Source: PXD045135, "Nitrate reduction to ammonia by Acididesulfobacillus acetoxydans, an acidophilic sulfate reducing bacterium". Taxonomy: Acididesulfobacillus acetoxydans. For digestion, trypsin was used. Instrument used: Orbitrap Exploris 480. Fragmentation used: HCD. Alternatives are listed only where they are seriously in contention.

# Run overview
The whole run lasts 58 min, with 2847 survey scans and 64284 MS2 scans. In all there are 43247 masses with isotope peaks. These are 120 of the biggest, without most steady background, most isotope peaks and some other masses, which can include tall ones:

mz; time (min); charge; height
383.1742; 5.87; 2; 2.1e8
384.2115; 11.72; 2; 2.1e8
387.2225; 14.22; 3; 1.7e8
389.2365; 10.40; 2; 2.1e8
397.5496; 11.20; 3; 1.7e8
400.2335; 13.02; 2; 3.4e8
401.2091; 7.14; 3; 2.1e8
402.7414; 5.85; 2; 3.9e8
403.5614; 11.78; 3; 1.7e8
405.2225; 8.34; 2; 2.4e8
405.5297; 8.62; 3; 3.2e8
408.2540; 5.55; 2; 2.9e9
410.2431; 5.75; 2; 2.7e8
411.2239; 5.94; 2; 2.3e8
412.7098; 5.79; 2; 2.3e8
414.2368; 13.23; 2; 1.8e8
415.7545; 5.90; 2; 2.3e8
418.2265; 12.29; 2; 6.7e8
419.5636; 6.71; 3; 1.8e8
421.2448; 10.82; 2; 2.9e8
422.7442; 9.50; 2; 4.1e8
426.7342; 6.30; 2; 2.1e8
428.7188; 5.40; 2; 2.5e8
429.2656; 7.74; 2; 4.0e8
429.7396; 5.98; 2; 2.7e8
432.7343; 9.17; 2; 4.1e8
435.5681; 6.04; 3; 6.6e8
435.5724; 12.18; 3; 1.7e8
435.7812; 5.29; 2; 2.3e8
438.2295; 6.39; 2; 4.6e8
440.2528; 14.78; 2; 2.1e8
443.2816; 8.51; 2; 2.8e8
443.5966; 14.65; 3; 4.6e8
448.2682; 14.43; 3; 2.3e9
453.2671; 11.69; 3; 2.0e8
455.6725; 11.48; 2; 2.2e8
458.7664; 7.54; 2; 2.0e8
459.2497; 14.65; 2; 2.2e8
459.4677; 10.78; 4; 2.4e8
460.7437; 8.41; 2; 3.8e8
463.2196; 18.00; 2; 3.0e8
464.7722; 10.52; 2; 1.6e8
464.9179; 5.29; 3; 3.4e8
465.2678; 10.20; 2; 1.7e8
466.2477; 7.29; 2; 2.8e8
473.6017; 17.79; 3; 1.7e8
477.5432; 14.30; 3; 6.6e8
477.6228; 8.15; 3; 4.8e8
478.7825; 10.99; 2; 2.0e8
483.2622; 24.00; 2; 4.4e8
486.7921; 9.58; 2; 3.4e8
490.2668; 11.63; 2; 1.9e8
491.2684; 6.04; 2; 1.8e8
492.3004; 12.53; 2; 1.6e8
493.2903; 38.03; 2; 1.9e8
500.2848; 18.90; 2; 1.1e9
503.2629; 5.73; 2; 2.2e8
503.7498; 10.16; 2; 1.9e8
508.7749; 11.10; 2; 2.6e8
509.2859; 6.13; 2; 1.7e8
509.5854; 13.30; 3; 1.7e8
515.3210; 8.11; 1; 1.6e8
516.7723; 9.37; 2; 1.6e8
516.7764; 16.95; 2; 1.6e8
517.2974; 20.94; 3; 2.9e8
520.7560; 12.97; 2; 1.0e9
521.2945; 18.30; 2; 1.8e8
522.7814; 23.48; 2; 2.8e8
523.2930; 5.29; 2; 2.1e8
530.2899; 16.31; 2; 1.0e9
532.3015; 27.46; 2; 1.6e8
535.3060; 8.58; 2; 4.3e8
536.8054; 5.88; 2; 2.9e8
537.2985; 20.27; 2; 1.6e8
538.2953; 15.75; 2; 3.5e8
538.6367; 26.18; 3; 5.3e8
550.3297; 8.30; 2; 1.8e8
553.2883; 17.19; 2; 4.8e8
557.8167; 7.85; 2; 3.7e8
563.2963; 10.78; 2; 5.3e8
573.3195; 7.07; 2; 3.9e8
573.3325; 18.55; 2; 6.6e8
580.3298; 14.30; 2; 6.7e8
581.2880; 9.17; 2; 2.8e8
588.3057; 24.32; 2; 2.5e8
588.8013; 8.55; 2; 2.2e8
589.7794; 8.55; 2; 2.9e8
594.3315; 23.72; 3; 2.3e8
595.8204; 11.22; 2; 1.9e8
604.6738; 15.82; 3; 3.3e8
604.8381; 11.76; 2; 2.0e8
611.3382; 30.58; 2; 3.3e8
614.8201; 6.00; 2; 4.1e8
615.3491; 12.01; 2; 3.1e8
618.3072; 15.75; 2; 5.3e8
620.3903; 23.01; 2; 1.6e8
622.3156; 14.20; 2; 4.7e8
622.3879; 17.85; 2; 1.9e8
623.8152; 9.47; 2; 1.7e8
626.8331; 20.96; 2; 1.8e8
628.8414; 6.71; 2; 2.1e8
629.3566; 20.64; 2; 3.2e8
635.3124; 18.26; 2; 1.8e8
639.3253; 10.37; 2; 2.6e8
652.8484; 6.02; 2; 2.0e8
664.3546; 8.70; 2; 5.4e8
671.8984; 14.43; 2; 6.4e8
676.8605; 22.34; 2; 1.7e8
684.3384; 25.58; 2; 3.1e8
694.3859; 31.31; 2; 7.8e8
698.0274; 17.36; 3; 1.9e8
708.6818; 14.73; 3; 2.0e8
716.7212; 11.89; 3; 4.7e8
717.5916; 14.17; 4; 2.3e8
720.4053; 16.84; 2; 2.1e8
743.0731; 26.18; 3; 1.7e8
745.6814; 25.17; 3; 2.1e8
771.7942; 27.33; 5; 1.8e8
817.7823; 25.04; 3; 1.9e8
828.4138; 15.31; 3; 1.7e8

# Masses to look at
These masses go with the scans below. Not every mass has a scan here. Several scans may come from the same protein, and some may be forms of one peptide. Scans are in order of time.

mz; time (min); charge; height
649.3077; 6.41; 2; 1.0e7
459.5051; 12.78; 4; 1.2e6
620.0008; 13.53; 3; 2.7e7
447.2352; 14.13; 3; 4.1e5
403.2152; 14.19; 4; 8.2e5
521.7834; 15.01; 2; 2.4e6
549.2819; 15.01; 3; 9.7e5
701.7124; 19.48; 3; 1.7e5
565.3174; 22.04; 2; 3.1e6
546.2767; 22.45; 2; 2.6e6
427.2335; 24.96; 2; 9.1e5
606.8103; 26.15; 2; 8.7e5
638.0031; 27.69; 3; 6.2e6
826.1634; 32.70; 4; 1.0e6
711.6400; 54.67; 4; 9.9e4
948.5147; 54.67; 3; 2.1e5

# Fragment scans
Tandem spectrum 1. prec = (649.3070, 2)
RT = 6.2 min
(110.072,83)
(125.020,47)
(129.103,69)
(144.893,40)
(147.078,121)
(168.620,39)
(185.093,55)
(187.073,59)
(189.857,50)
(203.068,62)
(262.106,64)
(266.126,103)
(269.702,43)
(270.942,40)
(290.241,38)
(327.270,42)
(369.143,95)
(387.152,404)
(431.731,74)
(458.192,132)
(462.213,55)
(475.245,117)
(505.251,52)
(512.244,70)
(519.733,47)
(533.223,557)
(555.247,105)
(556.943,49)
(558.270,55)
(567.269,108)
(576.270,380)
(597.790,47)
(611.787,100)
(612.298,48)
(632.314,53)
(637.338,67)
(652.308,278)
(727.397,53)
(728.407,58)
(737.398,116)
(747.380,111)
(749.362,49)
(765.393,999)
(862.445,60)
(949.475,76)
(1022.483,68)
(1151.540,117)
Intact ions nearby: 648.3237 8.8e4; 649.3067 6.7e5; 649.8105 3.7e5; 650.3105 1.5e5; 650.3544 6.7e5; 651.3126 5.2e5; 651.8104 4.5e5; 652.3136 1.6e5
Proposed peptide: AGHKEEIPSSDAG (prob. 0.99)
Source protein: B-box zinc finger (DEACI_3351, A0A8S0WHG1)
Explained peaks:
110.072  Imm-H
147.078  y2
185.093  int. PS
187.073  int. DA
203.068  int. SD
262.106  y3
266.126  b3
387.152  int. PSSD
431.731  b8^2
458.192  int. PSSDA
475.245  b9^2
505.251  b5-H2O
533.223  y6
567.269  b11-H2O^2
576.270  b11^2
611.787  b12^2
652.308  b6
737.398  a7
747.380  b7-H2O
765.393  b7
862.445  b8
949.475  b9
1151.540  b11

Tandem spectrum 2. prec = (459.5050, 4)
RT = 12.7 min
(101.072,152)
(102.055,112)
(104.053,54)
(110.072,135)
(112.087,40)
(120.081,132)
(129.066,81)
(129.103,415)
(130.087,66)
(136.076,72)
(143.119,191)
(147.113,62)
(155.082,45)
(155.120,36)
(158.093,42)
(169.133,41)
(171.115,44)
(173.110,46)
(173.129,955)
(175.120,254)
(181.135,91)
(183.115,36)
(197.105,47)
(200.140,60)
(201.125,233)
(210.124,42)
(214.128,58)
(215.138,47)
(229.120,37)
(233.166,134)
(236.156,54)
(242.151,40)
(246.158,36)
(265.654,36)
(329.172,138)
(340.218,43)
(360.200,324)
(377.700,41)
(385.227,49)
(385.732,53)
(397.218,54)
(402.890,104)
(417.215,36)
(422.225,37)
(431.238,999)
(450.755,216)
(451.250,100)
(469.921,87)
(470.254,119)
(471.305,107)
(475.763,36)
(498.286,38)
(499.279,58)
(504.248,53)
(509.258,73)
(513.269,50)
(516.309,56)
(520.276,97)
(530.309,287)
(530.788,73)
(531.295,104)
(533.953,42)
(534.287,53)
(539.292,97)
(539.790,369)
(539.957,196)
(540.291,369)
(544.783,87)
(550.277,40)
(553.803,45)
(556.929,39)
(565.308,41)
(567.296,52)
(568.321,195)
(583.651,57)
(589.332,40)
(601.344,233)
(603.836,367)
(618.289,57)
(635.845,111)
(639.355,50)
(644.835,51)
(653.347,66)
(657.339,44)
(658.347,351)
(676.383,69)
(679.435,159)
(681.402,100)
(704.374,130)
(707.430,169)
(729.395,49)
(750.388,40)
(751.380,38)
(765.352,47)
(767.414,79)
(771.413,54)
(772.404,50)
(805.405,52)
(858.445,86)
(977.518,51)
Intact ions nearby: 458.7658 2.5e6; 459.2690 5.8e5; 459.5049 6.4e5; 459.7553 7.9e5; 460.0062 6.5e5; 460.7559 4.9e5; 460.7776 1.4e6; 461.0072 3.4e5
Proposed peptide: SLQVHGQKVEQAVAGQR (prob. 0.99)
Source protein: Selenocysteine-specific elongation factor (DEACI_0437, A0A8S0W1S3)
Explained peaks:
101.072  Imm-Q
102.055  Imm-E
110.072  Imm-H
112.087  Imm-R-NH3
158.093  y1-NH3
173.129  a2
175.120  y1
183.115  b2-H2O
201.125  b2
242.151  int. AVA
265.654  y5^2
360.200  y3
431.238  y4
469.921  y13^3
470.254  y9-H2O^2
513.269  y5-NH3
530.309  y5
553.803  b10^2
565.308  b5
601.344  y6
635.845  y12^2
644.835  b12-NH3^2
653.347  b12^2
704.374  y13^2
729.395  y7
750.388  b7
858.445  y8

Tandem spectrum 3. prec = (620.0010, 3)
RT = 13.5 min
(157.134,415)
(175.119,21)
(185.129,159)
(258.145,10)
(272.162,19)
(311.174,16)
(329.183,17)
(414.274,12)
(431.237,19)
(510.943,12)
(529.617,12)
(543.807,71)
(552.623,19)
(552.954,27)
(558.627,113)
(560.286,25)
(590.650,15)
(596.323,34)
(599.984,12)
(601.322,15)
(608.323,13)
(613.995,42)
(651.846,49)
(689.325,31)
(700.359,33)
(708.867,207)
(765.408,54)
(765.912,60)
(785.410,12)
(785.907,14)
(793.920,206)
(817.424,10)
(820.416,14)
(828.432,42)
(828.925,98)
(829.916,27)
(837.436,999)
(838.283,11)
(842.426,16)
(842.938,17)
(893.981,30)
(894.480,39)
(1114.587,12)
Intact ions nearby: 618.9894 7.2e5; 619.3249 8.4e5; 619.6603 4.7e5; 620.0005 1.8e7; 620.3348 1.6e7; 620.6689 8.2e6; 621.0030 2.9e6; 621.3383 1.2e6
Proposed peptide: ALSGINTDRLKEEQQR (prob. 0.99)
Source protein: Selenocysteine-specific elongation factor (DEACI_0437, A0A8S0W1S3)
Explained peaks:
157.134  a2
175.119  y1
185.129  b2
258.145  int. KE
272.162  b3
311.174  b4-H2O
329.183  b4
431.237  y3
529.617  y13^3
543.807  y8^2
558.627  y14^3
560.286  y4
596.323  y15^3
601.322  y9^2
613.995  precursor-H2O^3
651.846  y10^2
689.325  y5
700.359  y11-NH3^2
708.867  y11^2
765.408  y12^2
765.912  y12^2 M+1
785.410  y13-NH3^2
785.907  y13-NH3^2 M+1
793.920  y13^2
817.424  y6
828.432  y14-H2O^2
828.925  y14-NH3^2
837.436  y14^2
893.981  y15^2
894.480  y15^2 M+1

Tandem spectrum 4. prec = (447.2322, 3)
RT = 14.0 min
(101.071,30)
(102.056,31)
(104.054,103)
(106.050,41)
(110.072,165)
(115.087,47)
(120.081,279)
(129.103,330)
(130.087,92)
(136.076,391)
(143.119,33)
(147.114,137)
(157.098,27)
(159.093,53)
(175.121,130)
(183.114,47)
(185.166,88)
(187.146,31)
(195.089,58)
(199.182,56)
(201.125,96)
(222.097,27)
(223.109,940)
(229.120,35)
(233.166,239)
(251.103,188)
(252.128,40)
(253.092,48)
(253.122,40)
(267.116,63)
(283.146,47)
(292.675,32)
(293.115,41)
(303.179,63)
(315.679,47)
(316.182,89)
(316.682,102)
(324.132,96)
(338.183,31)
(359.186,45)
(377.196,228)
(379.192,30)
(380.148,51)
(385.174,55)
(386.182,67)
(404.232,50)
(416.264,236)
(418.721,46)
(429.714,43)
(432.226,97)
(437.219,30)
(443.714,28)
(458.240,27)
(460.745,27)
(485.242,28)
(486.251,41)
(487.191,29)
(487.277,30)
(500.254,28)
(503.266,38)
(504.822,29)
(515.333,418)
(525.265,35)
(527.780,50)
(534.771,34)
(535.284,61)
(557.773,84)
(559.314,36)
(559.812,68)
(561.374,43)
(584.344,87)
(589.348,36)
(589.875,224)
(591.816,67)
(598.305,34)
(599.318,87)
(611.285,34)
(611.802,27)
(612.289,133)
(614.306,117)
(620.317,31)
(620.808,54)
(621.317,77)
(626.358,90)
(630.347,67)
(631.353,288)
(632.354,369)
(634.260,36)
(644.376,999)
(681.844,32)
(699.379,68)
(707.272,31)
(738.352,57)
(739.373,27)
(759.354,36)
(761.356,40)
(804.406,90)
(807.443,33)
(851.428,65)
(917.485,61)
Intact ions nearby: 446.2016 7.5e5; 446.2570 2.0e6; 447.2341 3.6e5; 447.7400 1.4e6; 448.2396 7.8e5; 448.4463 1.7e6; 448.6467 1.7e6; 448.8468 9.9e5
Proposed peptide: VADHINTGQWAK (prob. 0.90)
Source protein: Phosphoserine aminotransferase (serC, A0A8S0XUR1)
Explained peaks:
101.071  Imm-Q
110.072  Imm-H
129.103  y1-H2O
130.087  y1-NH3
143.119  a2
147.114  y1
159.093  Imm-W
201.125  y2-NH3
404.232  y3
527.780  y9^2
611.802  y11-H2O^2
612.289  y11-NH3^2
620.808  y11^2
804.406  y7
917.485  y8
Probably co-isolated: SYEVLQR [z=2] - y1 175.121, b2 251.103, y2 303.179, b3 380.148, y3 416.264, y4 515.333, y5 644.376, y6 807.443

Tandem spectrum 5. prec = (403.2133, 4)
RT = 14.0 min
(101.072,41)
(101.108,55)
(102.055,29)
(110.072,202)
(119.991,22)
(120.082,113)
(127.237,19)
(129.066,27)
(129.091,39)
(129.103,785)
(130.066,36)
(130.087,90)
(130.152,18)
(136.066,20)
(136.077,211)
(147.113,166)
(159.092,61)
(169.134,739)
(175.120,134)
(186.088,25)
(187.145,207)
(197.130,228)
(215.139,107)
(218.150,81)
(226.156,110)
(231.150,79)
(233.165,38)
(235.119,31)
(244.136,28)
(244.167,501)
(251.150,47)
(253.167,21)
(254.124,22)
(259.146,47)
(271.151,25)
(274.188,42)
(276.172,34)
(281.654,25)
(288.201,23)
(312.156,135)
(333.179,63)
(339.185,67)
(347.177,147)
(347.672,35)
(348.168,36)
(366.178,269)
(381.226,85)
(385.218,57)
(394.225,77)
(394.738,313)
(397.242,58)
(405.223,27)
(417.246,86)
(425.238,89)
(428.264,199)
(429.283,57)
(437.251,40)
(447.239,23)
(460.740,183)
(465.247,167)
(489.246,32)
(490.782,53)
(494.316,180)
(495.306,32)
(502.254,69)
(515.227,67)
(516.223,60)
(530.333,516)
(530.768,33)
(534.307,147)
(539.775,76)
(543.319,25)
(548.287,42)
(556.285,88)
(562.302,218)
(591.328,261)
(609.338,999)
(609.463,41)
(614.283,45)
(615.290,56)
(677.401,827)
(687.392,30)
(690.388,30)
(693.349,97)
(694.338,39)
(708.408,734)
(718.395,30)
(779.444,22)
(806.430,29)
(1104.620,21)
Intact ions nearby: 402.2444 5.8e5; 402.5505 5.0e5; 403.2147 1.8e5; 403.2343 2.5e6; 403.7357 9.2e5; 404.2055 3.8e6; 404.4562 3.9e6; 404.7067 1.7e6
Proposed peptide: NRVADHINTGQWAK (prob. 0.90)
Source protein: Phosphoserine aminotransferase (serC, A0A8S0XUR1)
Explained peaks:
101.072  Imm-Q
101.108  Imm-K
110.072  Imm-H
129.103  y1-H2O
130.087  y1-NH3
147.113  y1
159.092  Imm-W
218.150  y2
254.124  b2-NH3
271.151  b2
347.177  b6^2
460.740  b8^2
502.254  b9-H2O^2
530.768  b10-H2O^2
539.775  b10^2
556.285  b5
693.349  b6
806.430  b7

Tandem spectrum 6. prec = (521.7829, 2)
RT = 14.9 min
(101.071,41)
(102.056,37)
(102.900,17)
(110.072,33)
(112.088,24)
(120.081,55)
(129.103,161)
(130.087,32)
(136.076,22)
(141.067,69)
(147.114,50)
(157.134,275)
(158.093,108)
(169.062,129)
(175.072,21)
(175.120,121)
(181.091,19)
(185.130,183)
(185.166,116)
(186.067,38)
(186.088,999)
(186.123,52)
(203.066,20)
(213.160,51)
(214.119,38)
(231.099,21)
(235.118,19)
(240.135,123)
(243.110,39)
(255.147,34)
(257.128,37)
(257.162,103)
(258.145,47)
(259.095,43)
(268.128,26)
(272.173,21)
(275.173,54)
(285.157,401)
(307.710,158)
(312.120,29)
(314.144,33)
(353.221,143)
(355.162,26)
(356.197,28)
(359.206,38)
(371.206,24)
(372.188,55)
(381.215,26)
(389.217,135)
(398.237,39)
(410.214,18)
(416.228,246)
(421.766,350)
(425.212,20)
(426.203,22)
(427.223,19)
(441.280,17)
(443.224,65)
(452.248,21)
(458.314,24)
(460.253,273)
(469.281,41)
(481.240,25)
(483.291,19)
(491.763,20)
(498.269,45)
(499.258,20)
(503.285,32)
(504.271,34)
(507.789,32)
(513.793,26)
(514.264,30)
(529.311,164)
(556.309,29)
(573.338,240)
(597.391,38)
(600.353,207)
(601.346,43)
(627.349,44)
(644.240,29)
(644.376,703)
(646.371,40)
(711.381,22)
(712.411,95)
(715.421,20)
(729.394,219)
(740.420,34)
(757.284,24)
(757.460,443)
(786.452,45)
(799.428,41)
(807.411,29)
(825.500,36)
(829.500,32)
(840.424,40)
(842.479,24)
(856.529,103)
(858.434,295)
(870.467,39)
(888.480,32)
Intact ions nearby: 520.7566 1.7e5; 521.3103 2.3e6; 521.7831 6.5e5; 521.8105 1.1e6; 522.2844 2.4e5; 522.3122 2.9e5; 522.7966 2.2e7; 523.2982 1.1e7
Proposed peptide: ALEEALGSPR (prob. 0.99)
Source protein: Antifreeze-like/N-acetylneuraminic acid synthase C-terminal (DEACI_2064, A0A8S0WRA5)
Explained peaks:
102.056  Imm-E
112.088  Imm-R-NH3
157.134  a2
158.093  y1-NH3
175.120  y1
185.130  b2
240.135  int. LGS-H2O
255.147  y2-NH3
258.145  int. LGS
272.173  y2
356.197  y7-H2O^2
359.206  y3
416.228  y4
529.311  y5
600.353  y6
711.381  y7-H2O
729.394  y7
840.424  y8-H2O
858.434  y8
Probably co-isolated: ANVIAIANQK [z=2] - y1 147.114, b2 186.088, y2 275.173, b3 285.157, y3 389.217, y4 460.253, b5 469.281, y5 573.338, y6 644.376, y7 757.460, y8 856.529

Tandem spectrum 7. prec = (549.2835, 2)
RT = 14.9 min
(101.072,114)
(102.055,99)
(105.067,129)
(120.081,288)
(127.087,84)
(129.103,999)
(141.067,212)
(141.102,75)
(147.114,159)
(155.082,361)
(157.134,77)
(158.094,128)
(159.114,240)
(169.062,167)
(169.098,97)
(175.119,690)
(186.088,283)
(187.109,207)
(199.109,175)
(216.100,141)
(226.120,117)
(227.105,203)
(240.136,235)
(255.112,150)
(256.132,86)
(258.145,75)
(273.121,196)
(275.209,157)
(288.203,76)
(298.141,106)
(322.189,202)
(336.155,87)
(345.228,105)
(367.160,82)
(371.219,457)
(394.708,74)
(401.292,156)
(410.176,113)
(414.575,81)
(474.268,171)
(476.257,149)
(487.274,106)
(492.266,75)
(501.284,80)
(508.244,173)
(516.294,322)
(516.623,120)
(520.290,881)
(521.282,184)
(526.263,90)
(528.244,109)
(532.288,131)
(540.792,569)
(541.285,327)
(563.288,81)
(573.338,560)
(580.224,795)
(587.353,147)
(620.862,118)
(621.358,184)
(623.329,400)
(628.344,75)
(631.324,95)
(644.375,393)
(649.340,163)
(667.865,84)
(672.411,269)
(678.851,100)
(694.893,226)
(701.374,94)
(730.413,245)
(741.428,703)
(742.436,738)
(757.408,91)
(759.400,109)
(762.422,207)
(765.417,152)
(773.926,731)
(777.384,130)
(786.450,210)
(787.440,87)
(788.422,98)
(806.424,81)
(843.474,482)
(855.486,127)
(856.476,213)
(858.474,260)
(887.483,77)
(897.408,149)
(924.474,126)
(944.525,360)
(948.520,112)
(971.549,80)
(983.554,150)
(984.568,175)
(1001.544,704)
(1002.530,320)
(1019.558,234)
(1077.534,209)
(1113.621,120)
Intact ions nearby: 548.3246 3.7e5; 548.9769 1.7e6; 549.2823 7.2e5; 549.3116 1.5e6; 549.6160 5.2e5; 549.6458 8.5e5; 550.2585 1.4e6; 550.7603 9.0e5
Proposed peptide: not identified
Part of the spectrum fits: VSAFKEKNPGADIIR [z=3] - y1 175.119, b2 187.109, b3 258.145, y2 288.203, y5 587.353, y6 644.375, y7 741.428, b9 1001.544

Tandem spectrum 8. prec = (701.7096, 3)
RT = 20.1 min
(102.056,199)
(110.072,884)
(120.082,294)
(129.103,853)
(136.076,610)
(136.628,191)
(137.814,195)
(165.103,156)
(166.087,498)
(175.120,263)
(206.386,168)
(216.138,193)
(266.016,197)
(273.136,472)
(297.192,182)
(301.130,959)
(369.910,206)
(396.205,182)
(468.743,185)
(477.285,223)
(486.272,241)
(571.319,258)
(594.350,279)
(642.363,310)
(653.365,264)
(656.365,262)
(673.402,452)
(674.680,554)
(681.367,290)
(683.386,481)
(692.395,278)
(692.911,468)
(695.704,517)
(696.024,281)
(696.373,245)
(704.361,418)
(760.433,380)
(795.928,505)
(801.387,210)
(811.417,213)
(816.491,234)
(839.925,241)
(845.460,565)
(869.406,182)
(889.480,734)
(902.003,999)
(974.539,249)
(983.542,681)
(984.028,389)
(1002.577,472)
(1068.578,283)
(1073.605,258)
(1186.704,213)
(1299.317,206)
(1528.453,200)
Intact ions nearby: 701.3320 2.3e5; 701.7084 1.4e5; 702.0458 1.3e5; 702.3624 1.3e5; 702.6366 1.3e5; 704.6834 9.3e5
Proposed peptide: HYLVGTAGHVDHGKTELIR (prob. 0.99)
Source protein: Selenocysteine-specific elongation factor (DEACI_0437, A0A8S0W1S3)
Explained peaks:
102.056  Imm-E
110.072  Imm-H
136.076  Imm-Y
175.120  y1
273.136  a2
301.130  b2
396.205  b3-H2O
468.743  b9^2
477.285  y8^2
681.367  y12^2
695.704  precursor-H2O^3
696.024  precursor-NH3^3
795.928  y15^2
816.491  y7
845.460  y16^2
902.003  y17^2
974.539  y18-H2O^2
983.542  y18^2
1068.578  y9
Probably co-isolated: GGSEAIESNIALSR [z=2] - y6 673.402, y7 760.433, y8 889.480, y10 1073.605

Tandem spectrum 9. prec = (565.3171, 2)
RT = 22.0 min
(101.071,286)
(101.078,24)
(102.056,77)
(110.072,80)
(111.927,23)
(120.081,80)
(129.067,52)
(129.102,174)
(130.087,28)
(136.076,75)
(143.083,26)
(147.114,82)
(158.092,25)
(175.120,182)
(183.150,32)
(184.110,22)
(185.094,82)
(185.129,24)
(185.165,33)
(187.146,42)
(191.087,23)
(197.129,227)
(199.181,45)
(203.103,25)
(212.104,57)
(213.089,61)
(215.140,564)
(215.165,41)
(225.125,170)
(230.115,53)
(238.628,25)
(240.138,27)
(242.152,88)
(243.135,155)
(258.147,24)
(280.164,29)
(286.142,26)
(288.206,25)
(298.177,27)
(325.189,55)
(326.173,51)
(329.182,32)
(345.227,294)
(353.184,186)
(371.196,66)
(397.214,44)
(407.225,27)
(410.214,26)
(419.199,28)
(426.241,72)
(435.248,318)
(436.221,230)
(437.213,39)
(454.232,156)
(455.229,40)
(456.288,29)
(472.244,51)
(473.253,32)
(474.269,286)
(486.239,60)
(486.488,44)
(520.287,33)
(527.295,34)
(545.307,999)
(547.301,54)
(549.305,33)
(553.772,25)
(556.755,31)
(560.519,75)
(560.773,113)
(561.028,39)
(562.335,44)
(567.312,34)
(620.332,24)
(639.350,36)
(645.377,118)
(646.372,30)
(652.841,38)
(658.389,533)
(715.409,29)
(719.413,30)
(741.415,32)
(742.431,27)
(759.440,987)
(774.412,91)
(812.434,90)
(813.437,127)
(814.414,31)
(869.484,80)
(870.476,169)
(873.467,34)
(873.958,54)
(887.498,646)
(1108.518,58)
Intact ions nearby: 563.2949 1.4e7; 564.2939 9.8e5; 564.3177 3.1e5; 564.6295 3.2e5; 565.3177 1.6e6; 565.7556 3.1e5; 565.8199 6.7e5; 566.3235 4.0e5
Proposed peptide: ELQTLAEGIR (prob. 0.99)
Source protein: Antifreeze-like/N-acetylneuraminic acid synthase C-terminal (DEACI_2064, A0A8S0WRA5)
Explained peaks:
101.071  Imm-Q
102.056  a1
158.092  y1-NH3
175.120  y1
185.129  int. LA
212.104  int. QT-H2O
215.140  a2
225.125  b2-H2O
230.115  int. QT
242.152  int. LQ
243.135  b2
288.206  y2
345.227  y3
353.184  b3-H2O
371.196  b3
435.248  y8-H2O^2
454.232  b4-H2O
456.288  int. LQTL
472.244  b4
474.269  y4
527.295  y5-H2O
545.307  y5
567.312  b5-H2O
658.389  y6
759.440  y7
869.484  y8-H2O
870.476  y8-NH3
887.498  y8

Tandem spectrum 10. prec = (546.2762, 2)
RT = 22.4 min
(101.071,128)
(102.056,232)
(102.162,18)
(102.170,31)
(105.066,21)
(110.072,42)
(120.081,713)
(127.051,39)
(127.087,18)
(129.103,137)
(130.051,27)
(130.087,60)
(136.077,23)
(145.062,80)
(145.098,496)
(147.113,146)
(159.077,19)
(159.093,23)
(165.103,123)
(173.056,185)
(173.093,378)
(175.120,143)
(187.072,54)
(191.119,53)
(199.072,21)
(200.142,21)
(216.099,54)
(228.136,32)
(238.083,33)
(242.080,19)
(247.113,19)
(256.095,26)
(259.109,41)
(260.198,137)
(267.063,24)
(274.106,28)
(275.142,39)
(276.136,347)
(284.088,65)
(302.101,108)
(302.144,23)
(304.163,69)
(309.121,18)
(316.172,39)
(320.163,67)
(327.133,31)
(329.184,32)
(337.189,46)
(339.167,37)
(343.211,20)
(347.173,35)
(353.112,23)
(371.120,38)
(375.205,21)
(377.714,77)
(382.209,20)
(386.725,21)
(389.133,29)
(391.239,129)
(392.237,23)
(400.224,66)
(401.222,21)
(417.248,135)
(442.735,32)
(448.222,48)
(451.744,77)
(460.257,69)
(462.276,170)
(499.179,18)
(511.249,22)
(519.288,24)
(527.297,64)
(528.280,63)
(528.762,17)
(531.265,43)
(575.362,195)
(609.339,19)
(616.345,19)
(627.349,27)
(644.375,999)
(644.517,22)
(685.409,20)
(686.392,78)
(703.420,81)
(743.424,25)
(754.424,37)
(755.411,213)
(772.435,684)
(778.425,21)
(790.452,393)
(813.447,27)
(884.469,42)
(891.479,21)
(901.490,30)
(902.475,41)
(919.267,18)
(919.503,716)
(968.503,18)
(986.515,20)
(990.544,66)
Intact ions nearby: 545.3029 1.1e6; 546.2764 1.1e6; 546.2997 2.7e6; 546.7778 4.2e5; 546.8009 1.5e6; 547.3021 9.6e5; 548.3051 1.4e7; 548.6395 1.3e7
Proposed peptide: DGESQLAMLK (prob. 0.99)
Source protein: Antifreeze-like/N-acetylneuraminic acid synthase C-terminal (DEACI_2064, A0A8S0WRA5)
Explained peaks:
101.071  Imm-Q
102.056  Imm-E
129.103  y1-H2O
130.087  y1-NH3
145.062  a2
147.113  y1
173.056  b2
260.198  y2
274.106  a3
284.088  b3-H2O
302.101  b3
316.172  int. LAM
329.184  int. SQL
371.120  b4-H2O
386.725  y7-H2O^2
389.133  b4
391.239  y3
400.224  int. SQLA
460.257  y8^2
462.276  y4
499.179  b5-H2O
575.362  y5
686.392  y6-NH3
703.420  y6
772.435  y7-H2O
790.452  y7
901.490  y8-H2O
902.475  y8-NH3
919.503  y8
Probably co-isolated: TAFQVQLER [z=2] - b2 173.093, y1 175.120, y2 304.163, b3 320.163, y3 417.248, b4 448.222, y5 644.375, y8 990.544

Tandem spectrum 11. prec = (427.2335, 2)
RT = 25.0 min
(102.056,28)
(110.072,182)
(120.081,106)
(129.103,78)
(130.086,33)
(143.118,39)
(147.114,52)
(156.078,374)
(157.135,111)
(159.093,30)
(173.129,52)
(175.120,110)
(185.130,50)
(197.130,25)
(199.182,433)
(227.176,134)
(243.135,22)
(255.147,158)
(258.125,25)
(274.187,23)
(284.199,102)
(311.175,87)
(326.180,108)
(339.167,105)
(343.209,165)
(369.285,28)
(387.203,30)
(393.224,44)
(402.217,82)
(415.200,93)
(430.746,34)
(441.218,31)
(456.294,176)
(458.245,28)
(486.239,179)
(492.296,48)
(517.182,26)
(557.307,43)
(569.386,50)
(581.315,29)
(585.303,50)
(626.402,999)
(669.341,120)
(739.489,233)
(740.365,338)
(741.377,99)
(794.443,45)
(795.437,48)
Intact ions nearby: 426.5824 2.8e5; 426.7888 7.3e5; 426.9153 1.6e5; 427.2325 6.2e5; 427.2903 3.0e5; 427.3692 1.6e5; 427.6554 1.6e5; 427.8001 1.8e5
Proposed peptide: IAD[-18.0106]GIFVH (prob. 0.85)
Source protein: Cobalamin (Vitamin B12)-binding domain protein (DEACI_1432, A0A8S0W7H8)
Explained peaks:
110.072  Imm-H
120.081  Imm-F
156.078  y1
157.135  a2
185.130  b2
255.147  y2
311.175  a4
339.167  b4
402.217  y3
415.200  int. D[-18.0106]GIF
581.315  b6-H2O
669.341  y6

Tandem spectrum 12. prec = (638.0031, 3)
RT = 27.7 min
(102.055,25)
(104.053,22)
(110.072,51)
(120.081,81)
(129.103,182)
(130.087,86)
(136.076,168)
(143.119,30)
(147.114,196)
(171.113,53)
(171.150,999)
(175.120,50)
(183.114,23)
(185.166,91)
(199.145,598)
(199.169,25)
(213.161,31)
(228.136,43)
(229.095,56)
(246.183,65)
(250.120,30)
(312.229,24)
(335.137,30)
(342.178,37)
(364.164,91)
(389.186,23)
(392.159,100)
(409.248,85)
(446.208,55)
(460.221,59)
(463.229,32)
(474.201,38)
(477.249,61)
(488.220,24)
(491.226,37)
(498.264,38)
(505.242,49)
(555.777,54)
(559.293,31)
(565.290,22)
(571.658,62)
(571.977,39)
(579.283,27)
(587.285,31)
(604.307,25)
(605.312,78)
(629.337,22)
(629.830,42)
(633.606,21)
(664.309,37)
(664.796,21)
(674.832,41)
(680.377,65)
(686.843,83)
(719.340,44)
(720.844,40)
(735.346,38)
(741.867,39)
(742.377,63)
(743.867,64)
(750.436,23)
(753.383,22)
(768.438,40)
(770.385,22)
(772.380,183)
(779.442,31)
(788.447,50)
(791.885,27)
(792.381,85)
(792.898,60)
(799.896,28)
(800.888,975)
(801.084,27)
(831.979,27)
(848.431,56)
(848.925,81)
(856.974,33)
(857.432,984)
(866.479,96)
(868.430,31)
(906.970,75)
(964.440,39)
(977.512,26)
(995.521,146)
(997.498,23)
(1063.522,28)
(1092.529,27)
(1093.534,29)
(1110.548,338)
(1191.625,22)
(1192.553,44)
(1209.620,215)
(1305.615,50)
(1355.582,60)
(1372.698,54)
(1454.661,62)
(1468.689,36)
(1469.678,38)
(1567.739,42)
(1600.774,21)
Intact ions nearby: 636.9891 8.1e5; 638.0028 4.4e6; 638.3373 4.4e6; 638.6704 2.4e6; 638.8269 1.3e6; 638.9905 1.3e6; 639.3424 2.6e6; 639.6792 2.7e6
Proposed peptide: VVIGGNYVDESVRDYVK (prob. 0.99)
Source protein: Cobalamin (Vitamin B12)-binding domain protein (DEACI_1432, A0A8S0W7H8)
Explained peaks:
102.055  Imm-E
129.103  y1-H2O
130.087  y1-NH3
136.076  Imm-Y
143.119  int. IG-CO
147.114  y1
171.113  int. IG
171.150  a2
185.166  int. VI-CO
199.145  b2
213.161  int. VI
228.136  int. IGG
229.095  int. GGN
246.183  y2
312.229  b3
335.137  int. GNY
342.178  int. IGGN
392.159  int. GGNY
409.248  y3
498.264  y8^2
555.777  y9^2
605.312  y10^2
680.377  y5
686.843  y11^2
735.346  y12-NH3^2
743.867  y12^2
772.380  y13^2
779.442  y6
791.885  y14-H2O^2
792.381  y14-NH3^2
800.888  y14^2
848.431  y15-H2O^2
848.925  y15-NH3^2
857.432  y15^2
866.479  y7
906.970  y16^2
977.512  y8-H2O
995.521  y8
1092.529  y9-H2O
1093.534  y9-H2O M+1
1110.548  y9
1209.620  y10
1600.774  y14

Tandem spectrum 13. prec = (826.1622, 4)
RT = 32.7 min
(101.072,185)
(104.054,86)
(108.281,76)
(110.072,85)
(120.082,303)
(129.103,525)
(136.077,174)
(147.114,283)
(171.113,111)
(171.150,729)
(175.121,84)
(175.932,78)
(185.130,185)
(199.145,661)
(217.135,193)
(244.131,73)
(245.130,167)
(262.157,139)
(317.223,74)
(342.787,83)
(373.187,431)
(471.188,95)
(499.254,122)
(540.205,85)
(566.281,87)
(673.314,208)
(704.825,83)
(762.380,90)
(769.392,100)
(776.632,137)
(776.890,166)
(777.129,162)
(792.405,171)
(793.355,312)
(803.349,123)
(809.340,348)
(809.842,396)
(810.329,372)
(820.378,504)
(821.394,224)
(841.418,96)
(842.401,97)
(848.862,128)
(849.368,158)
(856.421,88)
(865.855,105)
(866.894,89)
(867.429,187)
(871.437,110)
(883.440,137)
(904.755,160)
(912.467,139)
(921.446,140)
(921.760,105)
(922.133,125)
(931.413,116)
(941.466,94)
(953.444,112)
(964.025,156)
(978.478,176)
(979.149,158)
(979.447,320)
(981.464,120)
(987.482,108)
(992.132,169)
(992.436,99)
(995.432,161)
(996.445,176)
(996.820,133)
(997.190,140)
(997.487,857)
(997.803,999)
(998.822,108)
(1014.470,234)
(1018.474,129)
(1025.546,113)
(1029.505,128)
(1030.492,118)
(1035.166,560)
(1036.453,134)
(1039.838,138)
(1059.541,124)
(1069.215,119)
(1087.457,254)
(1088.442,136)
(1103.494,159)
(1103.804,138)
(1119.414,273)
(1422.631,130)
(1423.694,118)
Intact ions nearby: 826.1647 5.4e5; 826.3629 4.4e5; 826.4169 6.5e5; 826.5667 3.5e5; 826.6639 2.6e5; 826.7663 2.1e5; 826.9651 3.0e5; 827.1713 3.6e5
Proposed peptide: VVIGGNYVDESVRDYVKADYFAHNASDAVK (prob. 0.90)
Source protein: Cobalamin (Vitamin B12)-binding domain protein (DEACI_1432, A0A8S0W7H8)
Explained peaks:
110.072  Imm-H
120.082  Imm-F
129.103  y1-H2O
136.077  Imm-Y
147.114  y1
171.150  a2
199.145  b2
317.223  y3
704.825  y13^2
776.632  y28^4
841.418  y8
883.440  b16^2
912.467  y9
921.446  y24^3
978.478  y26^3
997.487  y27^3
1029.505  b10-NH3
1035.166  y28^3
1059.541  y10

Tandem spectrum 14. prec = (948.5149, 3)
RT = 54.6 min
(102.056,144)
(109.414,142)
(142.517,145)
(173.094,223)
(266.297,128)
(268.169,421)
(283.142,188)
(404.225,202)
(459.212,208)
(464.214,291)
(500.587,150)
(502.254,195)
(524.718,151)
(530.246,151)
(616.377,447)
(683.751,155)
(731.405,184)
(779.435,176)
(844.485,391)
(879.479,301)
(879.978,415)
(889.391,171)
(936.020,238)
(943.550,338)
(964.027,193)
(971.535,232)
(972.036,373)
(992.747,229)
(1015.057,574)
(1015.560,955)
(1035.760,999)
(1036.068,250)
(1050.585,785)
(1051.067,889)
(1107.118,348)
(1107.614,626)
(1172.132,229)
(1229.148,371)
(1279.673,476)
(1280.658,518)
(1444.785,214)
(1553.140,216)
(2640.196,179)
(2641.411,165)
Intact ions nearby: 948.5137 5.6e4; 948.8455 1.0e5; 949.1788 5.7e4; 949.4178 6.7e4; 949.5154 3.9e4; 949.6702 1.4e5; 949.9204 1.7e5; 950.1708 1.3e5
Proposed peptide: ATLTDELASAIAELEDEKVLDLVQTR (prob. 0.90)
Source protein: Cobalamin (Vitamin B12)-binding domain protein (DEACI_1432, A0A8S0W7H8)
Explained peaks:
102.056  Imm-E
173.094  b2
268.169  b3-H2O
404.225  y3
459.212  int. LTDE
502.254  b5
616.377  y5
731.405  y6
779.435  y13^2
844.485  y7
879.479  y15^2
879.978  y15^2 M+1
936.020  y16^2
943.550  y8
971.535  y17^2
972.036  y17^2 M+1
1015.057  y18^2
1015.560  y18^2 M+1
1050.585  y19^2
1107.118  y20^2
1107.614  y20^2 M+1
1229.148  y22^2
1279.673  y23^2
1444.785  y12

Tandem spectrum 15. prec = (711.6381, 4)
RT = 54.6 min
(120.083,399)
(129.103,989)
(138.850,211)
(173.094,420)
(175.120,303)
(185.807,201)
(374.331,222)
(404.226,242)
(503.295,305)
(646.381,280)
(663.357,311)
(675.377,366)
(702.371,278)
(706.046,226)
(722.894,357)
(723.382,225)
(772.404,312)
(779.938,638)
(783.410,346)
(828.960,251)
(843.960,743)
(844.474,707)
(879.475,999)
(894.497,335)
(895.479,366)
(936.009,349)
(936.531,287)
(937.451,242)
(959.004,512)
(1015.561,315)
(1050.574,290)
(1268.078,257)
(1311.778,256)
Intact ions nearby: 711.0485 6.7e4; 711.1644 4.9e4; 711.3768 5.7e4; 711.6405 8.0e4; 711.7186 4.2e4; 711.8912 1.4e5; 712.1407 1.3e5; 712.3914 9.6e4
Same neutral mass as scan 14, in a different charge state and at about the same time. The peaks in common include that scan's b2, y3, y7, y15^2, y16^2 and y19^2.
Proposed peptide: ATLTDELASAIAELEDEKVLDLVQTR (prob. 0.90)
Source protein: Cobalamin (Vitamin B12)-binding domain protein (DEACI_1432, A0A8S0W7H8)
Explained peaks:
173.094  b2
175.120  y1
404.226  y3
503.295  y4
722.894  y12^2
843.960  y14^2
844.474  y7
879.475  y15^2
936.009  y16^2
1050.574  y19^2

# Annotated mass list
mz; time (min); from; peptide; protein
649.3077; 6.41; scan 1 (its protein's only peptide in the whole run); AGHKEEIPSSDAG; B-box zinc finger (A0A8S0WHG1) (rests on one peptide)
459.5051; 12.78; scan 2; SLQVHGQKVEQAVAGQR; Selenocysteine-specific elongation factor (A0A8S0W1S3)
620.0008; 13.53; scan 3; ALSGINTDRLKEEQQR; Selenocysteine-specific elongation factor (A0A8S0W1S3)
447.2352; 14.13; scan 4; VADHINTGQWAK; serC
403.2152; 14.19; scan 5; NRVADHINTGQWAK; serC
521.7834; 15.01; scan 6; ALEEALGSPR; Antifreeze-like/N-acetylneuraminic acid synthase C-terminal (A0A8S0WRA5)
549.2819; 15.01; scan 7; unknown; -
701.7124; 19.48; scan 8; HYLVGTAGHVDHGKTELIR; Selenocysteine-specific elongation factor (A0A8S0W1S3)
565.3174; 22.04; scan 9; ELQTLAEGIR; Antifreeze-like/N-acetylneuraminic acid synthase C-terminal (A0A8S0WRA5)
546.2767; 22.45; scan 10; DGESQLAMLK; Antifreeze-like/N-acetylneuraminic acid synthase C-terminal (A0A8S0WRA5)
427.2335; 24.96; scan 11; IAD[-18.0106]GIFVH; Cobalamin (Vitamin B12)-binding domain protein (A0A8S0W7H8)
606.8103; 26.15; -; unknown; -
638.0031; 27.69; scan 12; VVIGGNYVDESVRDYVK; Cobalamin (Vitamin B12)-binding domain protein (A0A8S0W7H8)
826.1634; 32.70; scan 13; VVIGGNYVDESVRDYVKADYFAHNASDAVK; Cobalamin (Vitamin B12)-binding domain protein (A0A8S0W7H8)
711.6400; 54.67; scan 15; ATLTDELASAIAELEDEKVLDLVQTR; Cobalamin (Vitamin B12)-binding domain protein (A0A8S0W7H8)
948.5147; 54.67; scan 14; ATLTDELASAIAELEDEKVLDLVQTR; Cobalamin (Vitamin B12)-binding domain protein (A0A8S0W7H8)

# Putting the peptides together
- Scans 2, 3 and 8: 3 peptides of Selenocysteine-specific elongation factor (DEACI_0437, A0A8S0W1S3). These scans cover residues 5-39 and 227-243 of its 631 residues.
- Scans 4 and 5: 2 peptides of Phosphoserine aminotransferase (serC, A0A8S0XUR1). These scans cover residues 87-100 of its 359 residues.
- Scans 6, 9 and 10: 3 peptides of Antifreeze-like/N-acetylneuraminic acid synthase C-terminal (DEACI_2064, A0A8S0WRA5). These scans cover residues 120-129 and 333-352 of its 426 residues.
- Scans 11, 12, 13, 14 and 15: 4 peptides of Cobalamin (Vitamin B12)-binding domain protein (DEACI_1432, A0A8S0W7H8). These scans cover residues 2-27 and 172-209 of its 209 residues.